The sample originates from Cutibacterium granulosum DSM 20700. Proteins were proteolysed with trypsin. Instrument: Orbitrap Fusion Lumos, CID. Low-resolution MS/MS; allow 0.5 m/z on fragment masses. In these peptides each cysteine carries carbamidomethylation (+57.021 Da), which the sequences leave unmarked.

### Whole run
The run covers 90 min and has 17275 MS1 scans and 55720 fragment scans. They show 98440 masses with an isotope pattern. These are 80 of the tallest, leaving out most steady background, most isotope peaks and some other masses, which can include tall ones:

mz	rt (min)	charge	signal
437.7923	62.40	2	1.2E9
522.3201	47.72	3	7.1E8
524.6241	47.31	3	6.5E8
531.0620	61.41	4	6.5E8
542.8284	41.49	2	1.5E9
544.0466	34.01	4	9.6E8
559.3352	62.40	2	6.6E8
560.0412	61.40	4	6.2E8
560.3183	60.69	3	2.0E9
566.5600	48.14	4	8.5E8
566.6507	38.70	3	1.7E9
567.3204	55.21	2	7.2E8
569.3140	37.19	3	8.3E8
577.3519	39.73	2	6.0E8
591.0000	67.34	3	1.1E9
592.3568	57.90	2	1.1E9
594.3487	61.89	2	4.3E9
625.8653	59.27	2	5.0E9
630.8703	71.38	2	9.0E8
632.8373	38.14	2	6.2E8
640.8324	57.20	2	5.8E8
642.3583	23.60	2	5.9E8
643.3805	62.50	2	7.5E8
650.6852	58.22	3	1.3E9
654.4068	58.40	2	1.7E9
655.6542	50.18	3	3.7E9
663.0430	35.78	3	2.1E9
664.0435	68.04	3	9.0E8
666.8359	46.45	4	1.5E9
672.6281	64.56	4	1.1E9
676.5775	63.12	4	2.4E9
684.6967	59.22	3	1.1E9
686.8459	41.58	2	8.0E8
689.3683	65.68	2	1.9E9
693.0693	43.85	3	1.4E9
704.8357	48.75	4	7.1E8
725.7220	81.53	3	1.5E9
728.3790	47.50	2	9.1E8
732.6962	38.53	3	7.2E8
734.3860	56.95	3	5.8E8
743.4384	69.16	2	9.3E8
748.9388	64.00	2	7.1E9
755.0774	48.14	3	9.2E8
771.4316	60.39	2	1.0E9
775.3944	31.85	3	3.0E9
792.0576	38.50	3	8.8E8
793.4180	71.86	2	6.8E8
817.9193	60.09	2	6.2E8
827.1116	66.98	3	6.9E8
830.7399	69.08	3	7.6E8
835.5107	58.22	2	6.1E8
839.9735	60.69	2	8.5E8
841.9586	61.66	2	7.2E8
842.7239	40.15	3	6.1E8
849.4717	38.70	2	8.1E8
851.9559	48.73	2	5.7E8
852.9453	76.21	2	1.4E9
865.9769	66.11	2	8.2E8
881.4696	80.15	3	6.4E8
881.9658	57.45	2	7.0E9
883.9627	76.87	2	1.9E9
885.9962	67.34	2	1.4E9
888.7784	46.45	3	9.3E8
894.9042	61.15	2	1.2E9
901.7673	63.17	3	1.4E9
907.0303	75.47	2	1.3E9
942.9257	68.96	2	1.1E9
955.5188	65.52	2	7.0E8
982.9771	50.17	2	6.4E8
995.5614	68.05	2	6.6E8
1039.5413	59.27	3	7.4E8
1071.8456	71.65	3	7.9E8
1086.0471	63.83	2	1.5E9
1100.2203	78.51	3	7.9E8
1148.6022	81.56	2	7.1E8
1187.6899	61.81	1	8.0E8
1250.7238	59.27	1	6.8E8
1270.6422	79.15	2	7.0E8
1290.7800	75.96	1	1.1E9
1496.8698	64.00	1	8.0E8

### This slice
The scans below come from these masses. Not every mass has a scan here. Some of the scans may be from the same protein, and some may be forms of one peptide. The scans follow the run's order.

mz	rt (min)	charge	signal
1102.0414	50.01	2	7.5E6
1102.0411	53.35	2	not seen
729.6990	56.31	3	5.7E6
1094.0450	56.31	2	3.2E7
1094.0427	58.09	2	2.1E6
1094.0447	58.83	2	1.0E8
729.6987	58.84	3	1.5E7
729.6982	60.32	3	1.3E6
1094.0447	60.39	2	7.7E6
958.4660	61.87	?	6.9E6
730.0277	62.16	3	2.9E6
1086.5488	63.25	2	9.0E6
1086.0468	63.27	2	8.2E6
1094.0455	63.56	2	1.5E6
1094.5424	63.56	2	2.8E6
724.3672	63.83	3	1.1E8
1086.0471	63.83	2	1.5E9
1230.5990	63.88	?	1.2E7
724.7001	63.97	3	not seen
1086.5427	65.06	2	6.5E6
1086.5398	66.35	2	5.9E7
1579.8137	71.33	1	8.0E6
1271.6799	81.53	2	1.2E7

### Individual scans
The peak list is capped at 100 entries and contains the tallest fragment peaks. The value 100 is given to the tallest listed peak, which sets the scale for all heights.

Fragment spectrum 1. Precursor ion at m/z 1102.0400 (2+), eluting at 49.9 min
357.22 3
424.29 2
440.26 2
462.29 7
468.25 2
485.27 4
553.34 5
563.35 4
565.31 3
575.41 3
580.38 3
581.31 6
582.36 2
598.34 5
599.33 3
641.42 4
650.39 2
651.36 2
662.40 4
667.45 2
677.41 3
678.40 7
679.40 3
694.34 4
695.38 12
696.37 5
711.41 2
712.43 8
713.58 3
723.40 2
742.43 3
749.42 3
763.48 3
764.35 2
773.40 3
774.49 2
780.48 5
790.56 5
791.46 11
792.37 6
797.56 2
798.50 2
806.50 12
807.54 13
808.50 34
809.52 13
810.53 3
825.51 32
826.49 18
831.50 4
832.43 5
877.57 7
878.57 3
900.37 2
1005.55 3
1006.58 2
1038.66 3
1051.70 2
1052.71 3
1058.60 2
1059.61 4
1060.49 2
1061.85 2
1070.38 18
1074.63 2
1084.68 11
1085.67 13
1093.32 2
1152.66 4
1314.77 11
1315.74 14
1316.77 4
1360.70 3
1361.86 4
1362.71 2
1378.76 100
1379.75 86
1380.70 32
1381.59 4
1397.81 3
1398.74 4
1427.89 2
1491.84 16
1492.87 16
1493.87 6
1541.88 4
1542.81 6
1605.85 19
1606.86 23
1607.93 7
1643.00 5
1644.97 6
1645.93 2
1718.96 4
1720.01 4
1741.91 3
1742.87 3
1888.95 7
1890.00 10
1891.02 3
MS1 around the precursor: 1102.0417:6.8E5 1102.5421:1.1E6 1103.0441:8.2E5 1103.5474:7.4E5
Proposed peptides:
* AGLNEINLPEM[+15.9949]QAGSSIM[+15.9949]PAK	99%
Peak annotations:
- 462.29: y4
- 468.25: b5-NH3
- 485.27: b5
- 575.41: y5
- 580.38: b6-H2O
- 581.31: b6-NH3
- 582.36: b6-NH3 13C
- 598.34: b6
- 641.42: y12 2+
- 662.40: y6
- 694.34: b7-H2O
- 695.38: b7-NH3
- 696.37: b7-NH3 13C
- 712.43: b7
- 713.58: b7 13C
- 749.42: y7
- 797.56: a8
- 806.50: y8
- 807.54: b8-H2O
- 808.50: b8-NH3
- 809.52: b8-NH3 13C
- 825.51: b8
- 826.49: b8 13C
- 877.57: y9
- 878.57: y9 13C
- 1005.55: y10
- 1051.70: b10
- 1152.66: y11
- 1360.70: y13-H2O
- 1378.76: y13
- 1379.75: y13 13C
- 1397.81: b13
- 1491.84: y14
- 1492.87: y14 13C
- 1541.88: b15
- 1605.85: y15
- 1606.86: y15 13C
- 1718.96: y16
- 1720.01: y16 13C
- 1741.91: b17
- 1742.87: b17 13C
- 1888.95: b18

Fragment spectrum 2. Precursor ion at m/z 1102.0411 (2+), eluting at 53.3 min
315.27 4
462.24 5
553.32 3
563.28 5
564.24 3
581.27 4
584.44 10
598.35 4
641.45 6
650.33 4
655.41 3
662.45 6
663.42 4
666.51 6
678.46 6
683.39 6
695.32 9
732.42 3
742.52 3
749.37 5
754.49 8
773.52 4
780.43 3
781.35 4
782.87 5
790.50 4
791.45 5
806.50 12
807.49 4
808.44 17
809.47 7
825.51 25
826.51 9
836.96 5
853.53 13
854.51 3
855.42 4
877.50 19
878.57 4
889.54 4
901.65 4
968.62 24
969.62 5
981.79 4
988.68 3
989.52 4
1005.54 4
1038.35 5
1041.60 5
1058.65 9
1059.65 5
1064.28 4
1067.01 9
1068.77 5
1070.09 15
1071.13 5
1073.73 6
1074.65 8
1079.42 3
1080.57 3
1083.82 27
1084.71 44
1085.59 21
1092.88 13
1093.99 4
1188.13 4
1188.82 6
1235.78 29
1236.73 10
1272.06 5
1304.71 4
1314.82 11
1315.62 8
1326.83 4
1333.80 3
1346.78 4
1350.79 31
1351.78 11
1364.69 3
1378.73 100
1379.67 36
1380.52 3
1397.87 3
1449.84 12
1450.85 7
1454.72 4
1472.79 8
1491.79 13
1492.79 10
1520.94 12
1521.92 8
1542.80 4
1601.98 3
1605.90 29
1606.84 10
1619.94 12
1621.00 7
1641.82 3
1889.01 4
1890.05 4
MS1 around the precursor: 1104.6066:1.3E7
Same precursor as scan 1, but 3 min later. The peaks in common include scan 1's y7, y8, y9, y10, y12 2+, y13, y14 and y15.
Proposed peptides:
* AGLNEINLPEM[+15.9949]QAGSSIM[+15.9949]PAK	99%
Peak annotations:
- 315.27: y3
- 462.24: y4
- 581.27: b6-NH3
- 598.35: b6
- 641.45: y12 2+
- 662.45: y6
- 695.32: b7-NH3
- 732.42: y7-NH3
- 749.37: y7
- 806.50: y8
- 808.44: b8-NH3
- 809.47: b8-NH3 13C
- 825.51: b8
- 826.51: b8 13C
- 877.50: y9
- 878.57: y9 13C
- 1005.54: y10
- 1067.01: y20 2+
- 1092.88: p-H2O 2+
- 1326.83: b12
- 1378.73: y13
- 1379.67: y13 13C
- 1397.87: b13
- 1454.72: b14
- 1491.79: y14
- 1492.79: y14 13C
- 1605.90: y15
- 1606.84: y15 13C
- 1889.01: b18
- 1890.05: b18 13C

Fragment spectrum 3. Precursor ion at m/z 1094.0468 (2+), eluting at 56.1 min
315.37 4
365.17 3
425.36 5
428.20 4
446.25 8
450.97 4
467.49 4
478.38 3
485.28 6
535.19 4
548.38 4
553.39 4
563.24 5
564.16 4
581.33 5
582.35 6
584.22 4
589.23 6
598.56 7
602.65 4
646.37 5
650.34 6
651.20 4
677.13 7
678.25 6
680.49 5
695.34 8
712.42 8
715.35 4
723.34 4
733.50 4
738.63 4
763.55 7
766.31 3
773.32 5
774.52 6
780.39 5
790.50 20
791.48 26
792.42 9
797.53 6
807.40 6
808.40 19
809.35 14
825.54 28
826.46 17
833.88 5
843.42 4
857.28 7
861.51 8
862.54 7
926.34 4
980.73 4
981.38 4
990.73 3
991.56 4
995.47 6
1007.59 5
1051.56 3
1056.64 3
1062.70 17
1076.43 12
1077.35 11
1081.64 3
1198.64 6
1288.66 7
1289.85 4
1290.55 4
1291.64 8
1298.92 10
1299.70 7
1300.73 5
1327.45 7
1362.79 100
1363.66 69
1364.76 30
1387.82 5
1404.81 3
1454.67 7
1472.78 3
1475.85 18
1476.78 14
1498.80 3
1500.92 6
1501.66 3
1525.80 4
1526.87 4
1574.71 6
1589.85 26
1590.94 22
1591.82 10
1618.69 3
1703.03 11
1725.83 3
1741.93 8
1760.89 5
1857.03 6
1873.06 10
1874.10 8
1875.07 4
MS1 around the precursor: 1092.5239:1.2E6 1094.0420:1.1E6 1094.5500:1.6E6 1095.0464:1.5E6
Compared with scan 1, this peptide measures about 15.99 Da lighter. Recurring here: that scan's b5, b7, b8, b10 and b17. Shifted by that mass: that scan's b18 to 1873.06, y4 to 446.25, y6 to 646.37, y7 to 733.50, y8 to 790.50.
Proposed peptides:
* AGLNEINLPEM[+15.9949]QAGSSIMPAK	99%
Peak annotations:
- 315.37: y3
- 446.25: y4
- 485.28: b5
- 581.33: b6-NH3
- 646.37: y6
- 695.34: b7-NH3
- 712.42: b7
- 733.50: y7
- 790.50: y8
- 797.53: a8
- 808.40: b8-NH3
- 825.54: b8
- 826.46: b8 13C
- 861.51: y9
- 1051.56: b10
- 1198.64: b11
- 1362.79: y13
- 1363.66: y13 13C
- 1475.85: y14
- 1476.78: y14 13C
- 1589.85: y15
- 1590.94: y15 13C
- 1703.03: y16
- 1741.93: b17
- 1873.06: b18
- 1874.10: b18 13C

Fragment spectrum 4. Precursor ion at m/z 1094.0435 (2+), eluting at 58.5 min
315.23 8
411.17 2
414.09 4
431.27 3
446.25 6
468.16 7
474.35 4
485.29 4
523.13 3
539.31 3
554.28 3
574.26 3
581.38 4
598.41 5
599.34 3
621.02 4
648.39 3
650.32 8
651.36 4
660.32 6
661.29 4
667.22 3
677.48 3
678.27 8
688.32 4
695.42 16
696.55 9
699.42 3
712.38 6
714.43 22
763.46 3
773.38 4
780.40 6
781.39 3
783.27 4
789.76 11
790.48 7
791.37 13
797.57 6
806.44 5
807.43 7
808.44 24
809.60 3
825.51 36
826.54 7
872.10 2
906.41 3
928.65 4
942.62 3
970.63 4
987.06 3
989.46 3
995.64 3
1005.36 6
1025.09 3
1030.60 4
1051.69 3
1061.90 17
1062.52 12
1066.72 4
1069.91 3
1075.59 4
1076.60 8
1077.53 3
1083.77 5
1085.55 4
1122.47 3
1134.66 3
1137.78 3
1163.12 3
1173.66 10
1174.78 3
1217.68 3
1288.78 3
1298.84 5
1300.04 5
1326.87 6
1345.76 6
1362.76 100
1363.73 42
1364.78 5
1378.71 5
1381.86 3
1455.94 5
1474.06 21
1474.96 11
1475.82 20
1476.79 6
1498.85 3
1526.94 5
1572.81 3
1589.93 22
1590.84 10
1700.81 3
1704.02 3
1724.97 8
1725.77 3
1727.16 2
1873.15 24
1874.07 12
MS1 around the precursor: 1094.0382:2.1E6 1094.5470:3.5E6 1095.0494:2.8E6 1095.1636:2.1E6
Same precursor as scan 3, but 2 min later. Recurring here: scan 3's b10, b18, y3, y4, y8, y13, y14 and y15.
Proposed peptides:
* AGLNEINLPEM[+15.9949]QAGSSIMPAK	80%
* AGLNEINLPEMQAGSSIM[+15.9949]PAK	20%
Same sequence; the site is what is uncertain.
Peak annotations (best match):
- 315.23: y3
- 446.25: y4
- 485.29: b5
- 581.38: b6-NH3
- 598.41: b6
- 695.42: b7-NH3
- 696.55: b7-NH3 13C
- 712.38: b7
- 773.38: y8-NH3
- 790.48: y8
- 797.57: a8
- 807.43: b8-H2O
- 808.44: b8-NH3
- 809.60: b8-NH3 13C
- 825.51: b8
- 826.54: b8 13C
- 1051.69: b10
- 1326.87: b12
- 1345.76: y13-NH3
- 1362.76: y13
- 1363.73: y13 13C
- 1475.82: y14
- 1476.79: y14 13C
- 1572.81: y15-NH3
- 1589.93: y15
- 1590.84: y15 13C
- 1724.97: b17-NH3
- 1873.15: b18
- 1874.07: b18 13C

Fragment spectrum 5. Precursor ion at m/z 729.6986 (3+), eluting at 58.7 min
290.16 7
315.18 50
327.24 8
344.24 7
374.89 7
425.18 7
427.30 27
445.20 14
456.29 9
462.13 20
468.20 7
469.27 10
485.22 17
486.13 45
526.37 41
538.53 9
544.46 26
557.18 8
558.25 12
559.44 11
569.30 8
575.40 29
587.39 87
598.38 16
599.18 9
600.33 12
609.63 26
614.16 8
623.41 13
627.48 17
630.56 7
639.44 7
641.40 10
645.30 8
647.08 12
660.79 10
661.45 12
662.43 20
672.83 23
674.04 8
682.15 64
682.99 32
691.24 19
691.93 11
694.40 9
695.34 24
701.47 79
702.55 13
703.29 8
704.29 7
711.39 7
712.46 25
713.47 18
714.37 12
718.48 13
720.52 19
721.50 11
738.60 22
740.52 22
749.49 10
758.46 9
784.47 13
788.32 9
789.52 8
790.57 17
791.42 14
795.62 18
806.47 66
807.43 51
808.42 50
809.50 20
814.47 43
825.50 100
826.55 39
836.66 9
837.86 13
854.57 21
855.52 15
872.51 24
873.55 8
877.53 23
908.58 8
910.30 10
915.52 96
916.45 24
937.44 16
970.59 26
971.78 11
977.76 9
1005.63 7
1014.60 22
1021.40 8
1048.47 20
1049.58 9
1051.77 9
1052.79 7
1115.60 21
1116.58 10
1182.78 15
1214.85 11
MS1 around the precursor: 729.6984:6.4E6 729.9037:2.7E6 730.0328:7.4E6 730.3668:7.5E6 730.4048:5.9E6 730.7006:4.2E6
The same neutral mass as scan 3, in a different charge state, but 3 min later. A modification may sit on another residue here, which would move the fragments between the two sites. The peaks in common include that scan's b5, b7, b8 and y3.
Proposed peptides:
* AGLNEINLPEMQAGSSIM[+15.9949]PAK	99%
Peak annotations:
- 315.18: y3
- 468.20: b5-NH3
- 485.22: b5
- 526.37: b10 2+
- 575.40: y5
- 598.38: b6
- 662.43: y6
- 682.15: y13 2+
- 694.40: b7-H2O
- 712.46: b7
- 738.60: y14 2+
- 749.49: y7
- 795.62: y15 2+
- 806.47: y8
- 825.50: b8
- 826.55: b8 13C
- 877.53: y9
- 1005.63: y10

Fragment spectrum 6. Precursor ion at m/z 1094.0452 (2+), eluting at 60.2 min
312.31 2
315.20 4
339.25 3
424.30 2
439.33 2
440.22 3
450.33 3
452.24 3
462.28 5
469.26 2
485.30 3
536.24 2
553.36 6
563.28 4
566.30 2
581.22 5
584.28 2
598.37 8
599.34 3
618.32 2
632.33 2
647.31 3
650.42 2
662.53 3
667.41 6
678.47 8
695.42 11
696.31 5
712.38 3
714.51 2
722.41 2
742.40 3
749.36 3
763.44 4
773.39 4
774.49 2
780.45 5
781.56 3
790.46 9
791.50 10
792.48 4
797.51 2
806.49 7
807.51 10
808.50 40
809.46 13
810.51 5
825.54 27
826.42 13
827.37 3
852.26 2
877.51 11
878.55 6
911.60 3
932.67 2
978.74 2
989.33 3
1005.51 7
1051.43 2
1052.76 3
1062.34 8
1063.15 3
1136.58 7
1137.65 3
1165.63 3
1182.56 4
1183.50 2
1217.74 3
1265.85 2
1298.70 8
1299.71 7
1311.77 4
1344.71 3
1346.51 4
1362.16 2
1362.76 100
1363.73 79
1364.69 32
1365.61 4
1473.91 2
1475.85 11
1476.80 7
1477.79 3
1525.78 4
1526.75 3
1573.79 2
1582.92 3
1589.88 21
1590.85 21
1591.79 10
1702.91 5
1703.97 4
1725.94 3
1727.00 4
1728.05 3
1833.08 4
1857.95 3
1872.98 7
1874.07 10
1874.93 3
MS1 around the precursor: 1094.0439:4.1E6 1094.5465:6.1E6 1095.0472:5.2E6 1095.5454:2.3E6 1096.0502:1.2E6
Same neutral mass as scan 5, at another charge, but 2 min later. Shared peaks include that scan's b7, b8, y3, y6, y7, y8, y9 and y10.
Proposed peptides:
* AGLNEINLPEMQAGSSIM[+15.9949]PAK	99%
Peak annotations:
- 315.20: y3
- 339.25: b4-NH3
- 462.28: y4
- 485.30: b5
- 598.37: b6
- 599.34: b6 13C
- 662.53: y6
- 695.42: b7-NH3
- 696.31: b7-NH3 13C
- 712.38: b7
- 749.36: y7
- 797.51: a8
- 806.49: y8
- 807.51: b8-H2O
- 808.50: b8-NH3
- 809.46: b8-NH3 13C
- 825.54: b8
- 826.42: b8 13C
- 877.51: y9
- 878.55: y9 13C
- 1005.51: y10
- 1136.58: y11
- 1137.65: y11 13C
- 1165.63: b11-NH3
- 1344.71: y13-H2O
- 1362.76: y13
- 1363.73: y13 13C
- 1475.85: y14
- 1476.80: y14 13C
- 1525.78: b15
- 1526.75: b15 13C
- 1589.88: y15
- 1590.85: y15 13C
- 1702.91: y16
- 1703.97: y16 13C
- 1725.94: b17
- 1727.00: b17 13C
- 1872.98: b18

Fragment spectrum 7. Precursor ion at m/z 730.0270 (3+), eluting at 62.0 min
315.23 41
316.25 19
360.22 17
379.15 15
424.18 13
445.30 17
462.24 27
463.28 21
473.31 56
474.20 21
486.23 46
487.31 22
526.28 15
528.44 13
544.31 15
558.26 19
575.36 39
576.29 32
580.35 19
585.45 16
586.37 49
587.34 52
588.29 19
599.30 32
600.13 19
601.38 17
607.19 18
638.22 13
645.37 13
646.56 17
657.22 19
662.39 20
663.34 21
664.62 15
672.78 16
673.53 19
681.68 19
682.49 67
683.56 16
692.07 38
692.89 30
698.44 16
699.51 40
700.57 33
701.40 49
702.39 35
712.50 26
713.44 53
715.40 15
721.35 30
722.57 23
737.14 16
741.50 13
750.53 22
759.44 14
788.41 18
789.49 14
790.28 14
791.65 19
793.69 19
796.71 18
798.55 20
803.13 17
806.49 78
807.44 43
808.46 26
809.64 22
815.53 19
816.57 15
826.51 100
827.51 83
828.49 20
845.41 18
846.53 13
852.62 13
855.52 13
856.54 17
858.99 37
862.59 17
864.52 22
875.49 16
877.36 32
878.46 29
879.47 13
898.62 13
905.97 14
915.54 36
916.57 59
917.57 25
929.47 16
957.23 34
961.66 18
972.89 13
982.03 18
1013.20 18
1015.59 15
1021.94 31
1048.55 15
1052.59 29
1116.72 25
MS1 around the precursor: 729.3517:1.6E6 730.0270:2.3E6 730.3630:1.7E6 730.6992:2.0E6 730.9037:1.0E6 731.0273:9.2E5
Relative to scan 6, this peptide measures about 0.98 Da heavier. Shared peaks include that scan's y3, y4, y6, y8 and y9.
Proposed peptides:
* AGLN[+0.9840]EINLPEMQAGSSIM[+15.9949]PAK	80%
* AGLNEIN[+0.9840]LPEMQAGSSIM[+15.9949]PAK	10%
Same sequence; the site is what is uncertain.
Peak annotations (best match):
- 315.23: y3
- 462.24: y4
- 486.23: b5
- 575.36: y5
- 599.30: b6
- 645.37: y6-NH3
- 662.39: y6
- 692.07: b13 2+
- 713.44: b7
- 788.41: y8-H2O
- 806.49: y8
- 826.51: b8
- 877.36: y9
- 916.57: y17 2+
- 1052.59: b10

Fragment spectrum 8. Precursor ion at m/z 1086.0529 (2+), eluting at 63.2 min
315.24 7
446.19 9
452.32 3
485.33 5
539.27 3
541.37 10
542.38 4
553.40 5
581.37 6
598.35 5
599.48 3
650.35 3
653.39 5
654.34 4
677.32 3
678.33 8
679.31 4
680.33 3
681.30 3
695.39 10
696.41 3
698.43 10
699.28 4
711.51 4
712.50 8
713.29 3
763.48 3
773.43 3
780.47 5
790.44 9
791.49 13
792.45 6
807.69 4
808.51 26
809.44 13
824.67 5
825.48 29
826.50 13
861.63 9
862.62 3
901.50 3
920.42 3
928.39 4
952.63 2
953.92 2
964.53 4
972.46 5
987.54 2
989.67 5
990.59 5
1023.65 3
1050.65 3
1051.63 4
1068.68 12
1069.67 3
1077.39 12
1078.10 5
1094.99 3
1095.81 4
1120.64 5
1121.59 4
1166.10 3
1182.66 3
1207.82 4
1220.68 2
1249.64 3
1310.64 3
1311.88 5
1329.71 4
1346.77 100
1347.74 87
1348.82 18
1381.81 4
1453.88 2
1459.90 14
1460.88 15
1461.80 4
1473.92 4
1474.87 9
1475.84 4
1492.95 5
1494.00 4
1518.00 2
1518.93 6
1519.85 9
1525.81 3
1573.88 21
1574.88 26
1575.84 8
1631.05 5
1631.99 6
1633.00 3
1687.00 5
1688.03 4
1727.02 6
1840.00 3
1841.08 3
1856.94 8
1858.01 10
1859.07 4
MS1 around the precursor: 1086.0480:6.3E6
Relative to scan 5, the neutral mass is about 15.98 Da lighter. Recurring here: scan 5's b5, b6, b7, b8 and y3. Moved by the same mass: that scan's y8 to 790.44, y9 to 861.63, y10 to 989.67.
Proposed peptides:
* AGLNEINLPEMQAGSSIMPAK	99%
Peak annotations:
- 315.24: y3
- 446.19: y4
- 485.33: b5
- 541.37: y5-H2O
- 581.37: b6-NH3
- 598.35: b6
- 695.39: b7-NH3
- 696.41: b7-NH3 13C
- 712.50: b7
- 773.43: y8-NH3
- 790.44: y8
- 807.69: b8-H2O
- 808.51: b8-NH3
- 809.44: b8-NH3 13C
- 825.48: b8
- 826.50: b8 13C
- 861.63: y9
- 862.62: y9 13C
- 989.67: y10
- 1023.65: a10
- 1050.65: y20 2+
- 1051.63: b10
- 1077.39: p-H2O 2+
- 1120.64: y11
- 1121.59: y11 13C
- 1182.66: b11
- 1249.64: y12
- 1310.64: b12
- 1329.71: y13-NH3
- 1346.77: y13
- 1347.74: y13 13C
- 1381.81: b13
- 1459.90: y14
- 1460.88: y14 13C
- 1525.81: b15
- 1573.88: y15
- 1687.00: y16
- 1688.03: y16 13C
- 1840.00: b18-NH3
- 1841.08: b18-NH3 13C
- 1856.94: b18
- 1858.01: b18 13C

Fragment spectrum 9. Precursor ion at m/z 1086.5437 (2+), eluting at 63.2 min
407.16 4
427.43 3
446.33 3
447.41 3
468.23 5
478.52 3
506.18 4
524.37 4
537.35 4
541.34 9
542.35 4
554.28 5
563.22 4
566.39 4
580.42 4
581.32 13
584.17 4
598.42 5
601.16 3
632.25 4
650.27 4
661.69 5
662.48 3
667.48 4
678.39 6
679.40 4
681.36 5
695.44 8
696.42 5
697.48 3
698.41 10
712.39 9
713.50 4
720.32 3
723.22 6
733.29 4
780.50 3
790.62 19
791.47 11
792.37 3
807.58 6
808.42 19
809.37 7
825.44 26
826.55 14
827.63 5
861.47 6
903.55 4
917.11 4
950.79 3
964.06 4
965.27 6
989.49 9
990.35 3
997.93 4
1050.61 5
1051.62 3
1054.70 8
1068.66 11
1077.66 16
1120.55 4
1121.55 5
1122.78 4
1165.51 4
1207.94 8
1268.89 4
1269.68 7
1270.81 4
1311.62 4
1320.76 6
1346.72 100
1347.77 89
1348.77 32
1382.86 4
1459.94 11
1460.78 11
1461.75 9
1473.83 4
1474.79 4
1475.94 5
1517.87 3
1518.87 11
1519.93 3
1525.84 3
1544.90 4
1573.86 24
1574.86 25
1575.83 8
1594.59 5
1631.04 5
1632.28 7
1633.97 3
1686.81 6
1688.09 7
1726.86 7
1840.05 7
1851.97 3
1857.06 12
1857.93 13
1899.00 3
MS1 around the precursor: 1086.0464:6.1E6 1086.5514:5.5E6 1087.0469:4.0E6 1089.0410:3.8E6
Against scan 8, this peptide measures about 0.98 Da heavier. Shared peaks include scan 8's b6, y4, y8, y9, y10, y11, y13 and y14.
Proposed peptides:
* AGLNEIN[+0.9840]LPEMQAGSSIMPAK	55%
* AGLNEINLPEMQ[+0.9840]AGSSIMPAK	15%
* AGLN[+0.9840]EINLPEMQAGSSIMPAK	10%
* AGLNEINLPEMQAGSSIMPAK via the M+1 peak	10%
Peak annotations (best match):
- 446.33: y4
- 468.23: b5-NH3
- 541.34: y5-H2O
- 580.42: b6-H2O
- 581.32: b6-NH3
- 598.42: b6
- 695.44: b7-H2O
- 790.62: y8
- 791.47: y8 13C
- 808.42: b8-H2O
- 809.37: b8-H2O 13C
- 826.55: b8
- 827.63: b8 13C
- 861.47: y9
- 989.49: y10
- 990.35: y10 13C
- 1077.66: p-H2O 2+
- 1120.55: y11
- 1311.62: b12
- 1346.72: y13
- 1347.77: y13 13C
- 1382.86: b13
- 1459.94: y14
- 1460.78: y14 13C
- 1574.86: y15
- 1575.83: y15 13C
- 1726.86: b17
- 1840.05: b18-H2O

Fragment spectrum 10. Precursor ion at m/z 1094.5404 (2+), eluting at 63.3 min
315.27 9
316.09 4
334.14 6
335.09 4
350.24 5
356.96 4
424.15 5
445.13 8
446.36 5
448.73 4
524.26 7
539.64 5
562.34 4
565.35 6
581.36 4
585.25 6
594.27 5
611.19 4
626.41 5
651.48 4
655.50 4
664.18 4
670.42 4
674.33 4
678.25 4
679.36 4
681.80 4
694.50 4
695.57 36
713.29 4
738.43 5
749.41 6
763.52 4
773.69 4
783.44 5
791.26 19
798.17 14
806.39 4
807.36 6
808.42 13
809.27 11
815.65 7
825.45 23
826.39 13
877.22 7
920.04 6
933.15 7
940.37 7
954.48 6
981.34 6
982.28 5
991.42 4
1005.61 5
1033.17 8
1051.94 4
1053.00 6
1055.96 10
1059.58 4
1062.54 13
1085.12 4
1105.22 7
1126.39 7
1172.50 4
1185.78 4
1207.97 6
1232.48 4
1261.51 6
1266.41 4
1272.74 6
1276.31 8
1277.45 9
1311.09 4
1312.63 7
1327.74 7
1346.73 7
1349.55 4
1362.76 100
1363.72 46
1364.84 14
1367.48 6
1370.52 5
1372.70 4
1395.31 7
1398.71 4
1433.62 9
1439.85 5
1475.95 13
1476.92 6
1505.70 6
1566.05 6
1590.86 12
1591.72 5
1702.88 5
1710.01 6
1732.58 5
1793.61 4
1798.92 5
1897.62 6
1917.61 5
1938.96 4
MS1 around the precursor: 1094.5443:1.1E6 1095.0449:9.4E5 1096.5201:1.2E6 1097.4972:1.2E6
Compared with scan 3, this peptide measures about 0.99 Da heavier. The peaks in common include scan 3's y3, y13, y14 and y16.
Proposed peptides:
* AGLN[+0.9840]EINLPEMQAGSSIM[+15.9949]PAK	55%
* AGLNEIN[+0.9840]LPEMQAGSSIM[+15.9949]PAK	25%
Same sequence; the site is what is uncertain.
Peak annotations (best match):
- 315.27: y3
- 581.36: b6-H2O
- 695.57: b7-H2O
- 713.29: b7
- 749.41: y7
- 806.39: y8
- 808.42: b8-H2O
- 1005.61: y10
- 1362.76: y13
- 1363.72: y13 13C
- 1439.85: b14
- 1475.95: y14
- 1476.92: y14 13C
- 1702.88: y16
- 1710.01: b17-NH3

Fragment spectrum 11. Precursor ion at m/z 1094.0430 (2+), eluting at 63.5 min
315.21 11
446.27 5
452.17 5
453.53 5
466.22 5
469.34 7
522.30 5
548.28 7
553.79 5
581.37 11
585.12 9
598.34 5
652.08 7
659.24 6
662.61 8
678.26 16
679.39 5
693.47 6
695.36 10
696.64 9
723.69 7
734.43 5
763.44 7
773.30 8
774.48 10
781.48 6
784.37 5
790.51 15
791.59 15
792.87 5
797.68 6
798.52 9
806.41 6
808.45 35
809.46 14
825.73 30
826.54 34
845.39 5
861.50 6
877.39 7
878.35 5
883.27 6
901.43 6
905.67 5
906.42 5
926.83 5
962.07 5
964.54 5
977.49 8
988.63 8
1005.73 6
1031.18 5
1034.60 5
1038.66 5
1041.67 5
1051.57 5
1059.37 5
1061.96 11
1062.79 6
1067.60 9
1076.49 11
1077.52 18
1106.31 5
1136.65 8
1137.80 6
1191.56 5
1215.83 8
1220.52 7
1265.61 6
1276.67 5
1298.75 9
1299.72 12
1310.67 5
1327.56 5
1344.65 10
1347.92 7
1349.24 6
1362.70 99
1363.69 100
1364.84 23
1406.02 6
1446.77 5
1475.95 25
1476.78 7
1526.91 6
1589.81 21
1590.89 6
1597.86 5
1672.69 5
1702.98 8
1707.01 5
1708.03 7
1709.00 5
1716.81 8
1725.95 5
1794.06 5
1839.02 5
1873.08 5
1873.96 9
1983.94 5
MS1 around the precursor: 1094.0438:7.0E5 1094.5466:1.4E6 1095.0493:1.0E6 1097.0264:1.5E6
Same neutral mass as scan 5, at another charge, but 5 min later. The peaks in common include scan 5's b6, b8, y3, y8 and y9.
Proposed peptides:
* AGLNEINLPEMQAGSSIM[+15.9949]PAK	99%
Peak annotations:
- 315.21: y3
- 581.37: b6-NH3
- 598.34: b6
- 695.36: b7-NH3
- 806.41: y8
- 808.45: b8-NH3
- 809.46: b8-NH3 13C
- 825.73: b8
- 877.39: y9
- 905.67: b9-NH3
- 1034.60: b10-NH3
- 1051.57: b10
- 1136.65: y11
- 1137.80: y11 13C
- 1265.61: y12
- 1310.67: b12
- 1344.65: y13-H2O
- 1362.70: y13
- 1363.69: b13-H2O
- 1364.84: b13-H2O 13C
- 1475.95: y14
- 1476.78: y14 13C
- 1589.81: y15
- 1590.89: y15 13C
- 1702.98: y16
- 1708.03: b17-H2O
- 1725.95: b17
- 1873.08: b18

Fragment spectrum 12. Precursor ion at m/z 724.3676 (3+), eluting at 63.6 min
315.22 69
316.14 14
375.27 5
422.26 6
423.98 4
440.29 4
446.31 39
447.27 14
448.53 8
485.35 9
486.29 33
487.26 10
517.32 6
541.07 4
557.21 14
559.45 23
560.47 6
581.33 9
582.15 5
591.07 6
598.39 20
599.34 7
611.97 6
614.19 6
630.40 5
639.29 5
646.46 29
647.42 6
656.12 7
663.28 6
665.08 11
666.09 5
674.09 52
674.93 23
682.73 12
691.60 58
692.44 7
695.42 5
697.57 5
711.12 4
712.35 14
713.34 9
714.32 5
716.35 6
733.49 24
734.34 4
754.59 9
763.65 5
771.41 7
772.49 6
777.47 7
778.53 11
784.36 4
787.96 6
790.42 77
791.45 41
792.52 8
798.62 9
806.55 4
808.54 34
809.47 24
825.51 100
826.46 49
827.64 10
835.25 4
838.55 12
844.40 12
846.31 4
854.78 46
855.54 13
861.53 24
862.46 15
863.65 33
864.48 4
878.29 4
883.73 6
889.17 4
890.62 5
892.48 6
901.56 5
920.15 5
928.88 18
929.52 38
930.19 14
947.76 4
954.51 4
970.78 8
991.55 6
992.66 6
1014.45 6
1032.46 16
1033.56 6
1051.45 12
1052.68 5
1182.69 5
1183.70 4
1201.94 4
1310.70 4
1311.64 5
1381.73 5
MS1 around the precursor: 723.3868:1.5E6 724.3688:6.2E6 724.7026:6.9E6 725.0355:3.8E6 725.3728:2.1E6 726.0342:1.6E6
Same neutral mass as scan 8, in a different charge state and at about the same time. Shared peaks include that scan's b8, b11, b12, b13, y3, y4, y8 and y9.
Proposed peptides:
* AGLNEINLPEMQAGSSIMPAK	99%
Peak annotations:
- 315.22: y3
- 446.31: y4
- 447.27: y4 13C
- 485.35: b5
- 486.29: y10-H2O 2+
- 559.45: y5
- 560.47: y5 13C
- 581.33: b6-NH3
- 598.39: b6
- 599.34: b6 13C
- 646.46: y6
- 647.42: y6 13C
- 665.08: y13-H2O 2+
- 674.09: y13 2+
- 691.60: b13 2+
- 695.42: b7-NH3
- 712.35: b7
- 733.49: y7
- 734.34: y7 13C
- 754.59: b15-H2O 2+
- 778.53: y15-H2O 2+
- 790.42: y8
- 791.45: y8 13C
- 825.51: b8
- 826.46: b8 13C
- 844.40: y16 2+ or y9-NH3
- 854.78: b17-H2O 2+
- 861.53: y9
- 862.46: y9 13C
- 863.65: b17 2+
- 928.88: b18 2+
- 1182.69: b11
- 1183.70: b11 13C
- 1310.70: b12
- 1381.73: b13

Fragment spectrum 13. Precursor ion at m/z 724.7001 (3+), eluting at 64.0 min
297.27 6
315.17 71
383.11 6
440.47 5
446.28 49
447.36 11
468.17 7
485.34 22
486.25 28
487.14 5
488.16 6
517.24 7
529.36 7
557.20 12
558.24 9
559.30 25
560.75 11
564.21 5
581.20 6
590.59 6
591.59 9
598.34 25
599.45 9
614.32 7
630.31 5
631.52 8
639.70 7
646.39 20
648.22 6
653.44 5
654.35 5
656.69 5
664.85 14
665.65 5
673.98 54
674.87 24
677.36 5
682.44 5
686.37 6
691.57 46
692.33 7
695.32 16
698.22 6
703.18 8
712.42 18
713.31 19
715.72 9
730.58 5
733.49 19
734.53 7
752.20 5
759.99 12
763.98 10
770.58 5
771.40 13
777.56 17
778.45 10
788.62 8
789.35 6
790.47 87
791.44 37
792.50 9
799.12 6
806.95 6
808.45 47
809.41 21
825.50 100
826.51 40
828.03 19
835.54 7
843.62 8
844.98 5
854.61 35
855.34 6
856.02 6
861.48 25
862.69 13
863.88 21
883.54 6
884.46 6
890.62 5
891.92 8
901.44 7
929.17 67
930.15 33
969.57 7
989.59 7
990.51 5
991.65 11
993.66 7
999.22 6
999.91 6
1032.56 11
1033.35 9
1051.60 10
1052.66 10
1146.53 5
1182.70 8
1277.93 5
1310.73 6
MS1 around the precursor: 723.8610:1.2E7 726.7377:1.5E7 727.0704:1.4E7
Proposed peptides:
* AGLNEINLPEMQAGSSIMPAK via the M+1 peak	80%
* AGLNEIN[+0.9840]LPEMQAGSSIMPAK	5%
Peak annotations (best match):
- 297.27: y3-H2O
- 315.17: y3
- 446.28: y4
- 447.36: y4 13C
- 485.34: b5
- 486.25: y10-H2O 2+
- 559.30: y5
- 560.75: y11 2+
- 598.34: b6
- 599.45: b6 13C
- 646.39: y6
- 664.85: y13-H2O 2+
- 673.98: y13 2+
- 691.57: b13 2+
- 695.32: b7-NH3
- 712.42: b7
- 730.58: y14 2+
- 733.49: y7
- 734.53: y7 13C
- 790.47: y8
- 791.44: y8 13C
- 806.95: b16 2+
- 808.45: b8-NH3
- 809.41: b8-NH3 13C
- 825.50: b8
- 826.51: b8 13C
- 854.61: b17-H2O 2+
- 861.48: y9
- 863.88: b17 2+
- 929.17: b18 2+
- 989.59: y10
- 990.51: y10 13C
- 1051.60: b10
- 1182.70: b11
- 1310.73: b12

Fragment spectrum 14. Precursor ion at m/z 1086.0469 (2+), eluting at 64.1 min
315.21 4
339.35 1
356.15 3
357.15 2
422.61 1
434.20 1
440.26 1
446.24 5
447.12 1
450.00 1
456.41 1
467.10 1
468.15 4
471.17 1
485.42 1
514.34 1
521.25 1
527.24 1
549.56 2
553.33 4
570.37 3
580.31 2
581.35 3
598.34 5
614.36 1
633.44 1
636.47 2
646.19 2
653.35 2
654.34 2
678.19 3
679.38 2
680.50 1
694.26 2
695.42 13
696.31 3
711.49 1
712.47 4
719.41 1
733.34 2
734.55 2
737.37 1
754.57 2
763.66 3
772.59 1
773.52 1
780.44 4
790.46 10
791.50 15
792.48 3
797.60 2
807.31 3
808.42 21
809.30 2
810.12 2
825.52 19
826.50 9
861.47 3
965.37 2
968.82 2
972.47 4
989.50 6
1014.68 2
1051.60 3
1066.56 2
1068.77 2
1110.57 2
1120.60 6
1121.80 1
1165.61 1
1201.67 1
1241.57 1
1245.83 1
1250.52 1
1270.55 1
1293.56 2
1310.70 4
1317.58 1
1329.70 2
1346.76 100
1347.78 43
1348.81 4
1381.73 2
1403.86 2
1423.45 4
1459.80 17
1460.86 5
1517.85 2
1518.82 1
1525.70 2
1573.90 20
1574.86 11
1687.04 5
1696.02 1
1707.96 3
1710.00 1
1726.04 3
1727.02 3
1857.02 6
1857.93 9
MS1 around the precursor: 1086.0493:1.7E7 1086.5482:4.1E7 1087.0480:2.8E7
The same neutral mass as scan 12, in a different charge state and at about the same time. Shared peaks include that scan's b8, b12, b13, y3, y4, y7, y8 and y9.
Proposed peptides:
* AGLNEINLPEMQAGSSIMPAK	99%
Peak annotations:
- 315.21: y3
- 356.15: b4
- 446.24: y4
- 447.12: y4 13C
- 468.15: b5-NH3
- 570.37: a6
- 581.35: b6-NH3
- 598.34: b6
- 695.42: b7-NH3
- 696.31: b7-NH3 13C
- 712.47: b7
- 733.34: y7
- 790.46: y8
- 797.60: a8
- 808.42: b8-NH3
- 809.30: b8-NH3 13C
- 825.52: b8
- 826.50: b8 13C
- 861.47: y9
- 972.47: y10-NH3
- 989.50: y10
- 1051.60: b10
- 1120.60: y11
- 1121.80: y11 13C
- 1310.70: b12
- 1329.70: y13-NH3
- 1346.76: y13
- 1347.78: y13 13C
- 1381.73: b13
- 1459.80: y14
- 1460.86: y14 13C
- 1525.70: b15
- 1573.90: y15
- 1574.86: y15 13C
- 1687.04: y16
- 1707.96: b17-H2O
- 1726.04: b17
- 1727.02: b17 13C
- 1857.02: b18
- 1857.93: b18 13C

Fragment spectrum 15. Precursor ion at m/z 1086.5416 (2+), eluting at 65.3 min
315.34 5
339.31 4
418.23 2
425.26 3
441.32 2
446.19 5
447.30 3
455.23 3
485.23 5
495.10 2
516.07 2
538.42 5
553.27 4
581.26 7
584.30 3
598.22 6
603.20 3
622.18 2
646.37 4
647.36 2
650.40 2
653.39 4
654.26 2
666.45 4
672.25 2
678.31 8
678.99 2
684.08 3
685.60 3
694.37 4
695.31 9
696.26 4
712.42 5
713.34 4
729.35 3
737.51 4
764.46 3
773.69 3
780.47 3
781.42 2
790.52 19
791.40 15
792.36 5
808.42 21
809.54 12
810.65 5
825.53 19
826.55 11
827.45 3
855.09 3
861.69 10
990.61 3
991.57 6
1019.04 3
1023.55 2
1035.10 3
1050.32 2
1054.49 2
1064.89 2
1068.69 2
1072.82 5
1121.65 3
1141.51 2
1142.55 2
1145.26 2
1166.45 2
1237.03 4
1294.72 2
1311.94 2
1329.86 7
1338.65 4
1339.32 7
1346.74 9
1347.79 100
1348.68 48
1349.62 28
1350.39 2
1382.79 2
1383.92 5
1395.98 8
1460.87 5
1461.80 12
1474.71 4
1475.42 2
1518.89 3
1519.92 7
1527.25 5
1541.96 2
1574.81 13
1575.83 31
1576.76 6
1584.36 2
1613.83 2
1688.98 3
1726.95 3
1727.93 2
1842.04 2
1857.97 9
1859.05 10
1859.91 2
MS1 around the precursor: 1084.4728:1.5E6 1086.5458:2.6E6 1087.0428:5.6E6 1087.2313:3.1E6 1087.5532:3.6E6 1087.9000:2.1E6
Compared with scan 8, this peptide measures about 0.98 Da heavier. Shared peaks include scan 8's b5, b7, b8, y3, y4, y8 and y9.
Proposed peptides:
* AGLNEINLPEMQ[+0.9840]AGSSIMPAK	95%
Peak annotations:
- 315.34: y3
- 339.31: b4-NH3
- 446.19: y4
- 485.23: b5
- 646.37: y6
- 647.36: y6 13C
- 694.37: b7-H2O
- 695.31: b7-NH3
- 696.26: b7-NH3 13C
- 712.42: b7
- 790.52: y8
- 808.42: b8-NH3
- 809.54: b8-NH3 13C
- 825.53: b8
- 826.55: b8 13C
- 861.69: y9
- 990.61: y10
- 1121.65: y11
- 1294.72: b12-NH3
- 1347.79: y13
- 1348.68: y13 13C
- 1382.79: b13
- 1460.87: y14
- 1574.81: y15
- 1613.83: b16
- 1726.95: b17
- 1727.93: b17 13C
- 1857.97: b18
- 1859.05: b18 13C

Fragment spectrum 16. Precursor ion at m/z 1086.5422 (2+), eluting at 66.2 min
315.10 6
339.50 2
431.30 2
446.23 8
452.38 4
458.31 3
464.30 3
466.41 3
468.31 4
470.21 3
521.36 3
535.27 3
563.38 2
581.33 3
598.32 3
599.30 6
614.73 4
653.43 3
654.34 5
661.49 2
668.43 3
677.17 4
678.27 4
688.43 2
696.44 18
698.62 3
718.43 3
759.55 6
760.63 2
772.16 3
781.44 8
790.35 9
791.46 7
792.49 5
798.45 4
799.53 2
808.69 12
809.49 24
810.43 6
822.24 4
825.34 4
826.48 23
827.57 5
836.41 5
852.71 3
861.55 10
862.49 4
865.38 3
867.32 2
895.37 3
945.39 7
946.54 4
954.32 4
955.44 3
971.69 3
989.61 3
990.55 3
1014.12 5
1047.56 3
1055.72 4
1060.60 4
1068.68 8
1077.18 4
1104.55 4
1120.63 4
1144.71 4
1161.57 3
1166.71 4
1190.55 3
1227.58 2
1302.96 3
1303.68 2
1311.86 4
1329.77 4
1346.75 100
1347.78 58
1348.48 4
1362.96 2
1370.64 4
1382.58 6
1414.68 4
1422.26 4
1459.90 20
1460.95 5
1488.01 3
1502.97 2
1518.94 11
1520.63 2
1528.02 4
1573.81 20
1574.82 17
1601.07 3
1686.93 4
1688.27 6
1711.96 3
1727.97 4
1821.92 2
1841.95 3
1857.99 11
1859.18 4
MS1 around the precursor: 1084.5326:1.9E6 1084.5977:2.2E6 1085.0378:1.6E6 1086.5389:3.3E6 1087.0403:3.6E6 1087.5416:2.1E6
The same precursor as scan 15. A modification may sit on another residue here, which would move the fragments between the two sites. Shared peaks include that scan's b13, b18, y3, y4, y8 and y9.
Proposed peptides:
* AGLN[+0.9840]EINLPEMQAGSSIMPAK	80%
* AGLNEIN[+0.9840]LPEMQAGSSIMPAK	10%
Same sequence; the site is what is uncertain.
Peak annotations (best match):
- 315.10: y3
- 446.23: y4
- 458.31: a5
- 468.31: b5-H2O
- 581.33: b6-H2O
- 599.30: b6
- 696.44: b7-NH3
- 790.35: y8
- 798.45: a8
- 808.69: b8-H2O
- 809.49: b8-NH3
- 810.43: b8-NH3 13C
- 826.48: b8
- 827.57: b8 13C
- 861.55: y9
- 862.49: y9 13C
- 989.61: y10
- 1120.63: y11
- 1166.71: b11-NH3
- 1346.75: y13
- 1347.78: y13 13C
- 1382.58: b13
- 1459.90: y14
- 1460.95: y14 13C
- 1573.81: y15
- 1574.82: y15 13C
- 1686.93: y16
- 1857.99: b18
- 1859.18: b18 13C

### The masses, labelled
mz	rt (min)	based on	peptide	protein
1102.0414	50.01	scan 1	AGLNEINLPEM[+15.9949]QAGSSIM[+15.9949]PAK	aspA
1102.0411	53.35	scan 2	AGLNEINLPEM[+15.9949]QAGSSIM[+15.9949]PAK	aspA
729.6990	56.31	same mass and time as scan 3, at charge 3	AGLNEINLPEM[+15.9949]QAGSSIMPAK	aspA
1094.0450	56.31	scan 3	AGLNEINLPEM[+15.9949]QAGSSIMPAK	aspA
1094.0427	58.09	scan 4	AGLNEINLPEM[+15.9949]QAGSSIMPAK (site uncertain)	aspA
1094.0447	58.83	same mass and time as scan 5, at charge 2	AGLNEINLPEMQAGSSIM[+15.9949]PAK	aspA
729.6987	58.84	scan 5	AGLNEINLPEMQAGSSIM[+15.9949]PAK	aspA
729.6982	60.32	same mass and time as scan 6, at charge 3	AGLNEINLPEMQAGSSIM[+15.9949]PAK	aspA
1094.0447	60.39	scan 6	AGLNEINLPEMQAGSSIM[+15.9949]PAK	aspA
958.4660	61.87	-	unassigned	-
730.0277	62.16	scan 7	AGLN[+0.9840]EINLPEMQAGSSIM[+15.9949]PAK (site uncertain)	aspA
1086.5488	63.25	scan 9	AGLNEIN[+0.9840]LPEMQAGSSIMPAK (modification uncertain)	aspA
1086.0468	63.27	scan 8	AGLNEINLPEMQAGSSIMPAK	aspA
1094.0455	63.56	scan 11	AGLNEINLPEMQAGSSIM[+15.9949]PAK	aspA
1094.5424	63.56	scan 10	AGLN[+0.9840]EINLPEMQAGSSIM[+15.9949]PAK (uncertain)	aspA, if the peptide is right
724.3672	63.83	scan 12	AGLNEINLPEMQAGSSIMPAK	aspA
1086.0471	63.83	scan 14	AGLNEINLPEMQAGSSIMPAK	aspA
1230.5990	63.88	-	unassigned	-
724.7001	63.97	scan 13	AGLNEINLPEMQAGSSIMPAK via the M+1 peak (modification uncertain)	aspA
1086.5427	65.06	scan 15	AGLNEINLPEMQ[+0.9840]AGSSIMPAK	aspA
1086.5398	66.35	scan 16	AGLN[+0.9840]EINLPEMQAGSSIMPAK (site uncertain)	aspA
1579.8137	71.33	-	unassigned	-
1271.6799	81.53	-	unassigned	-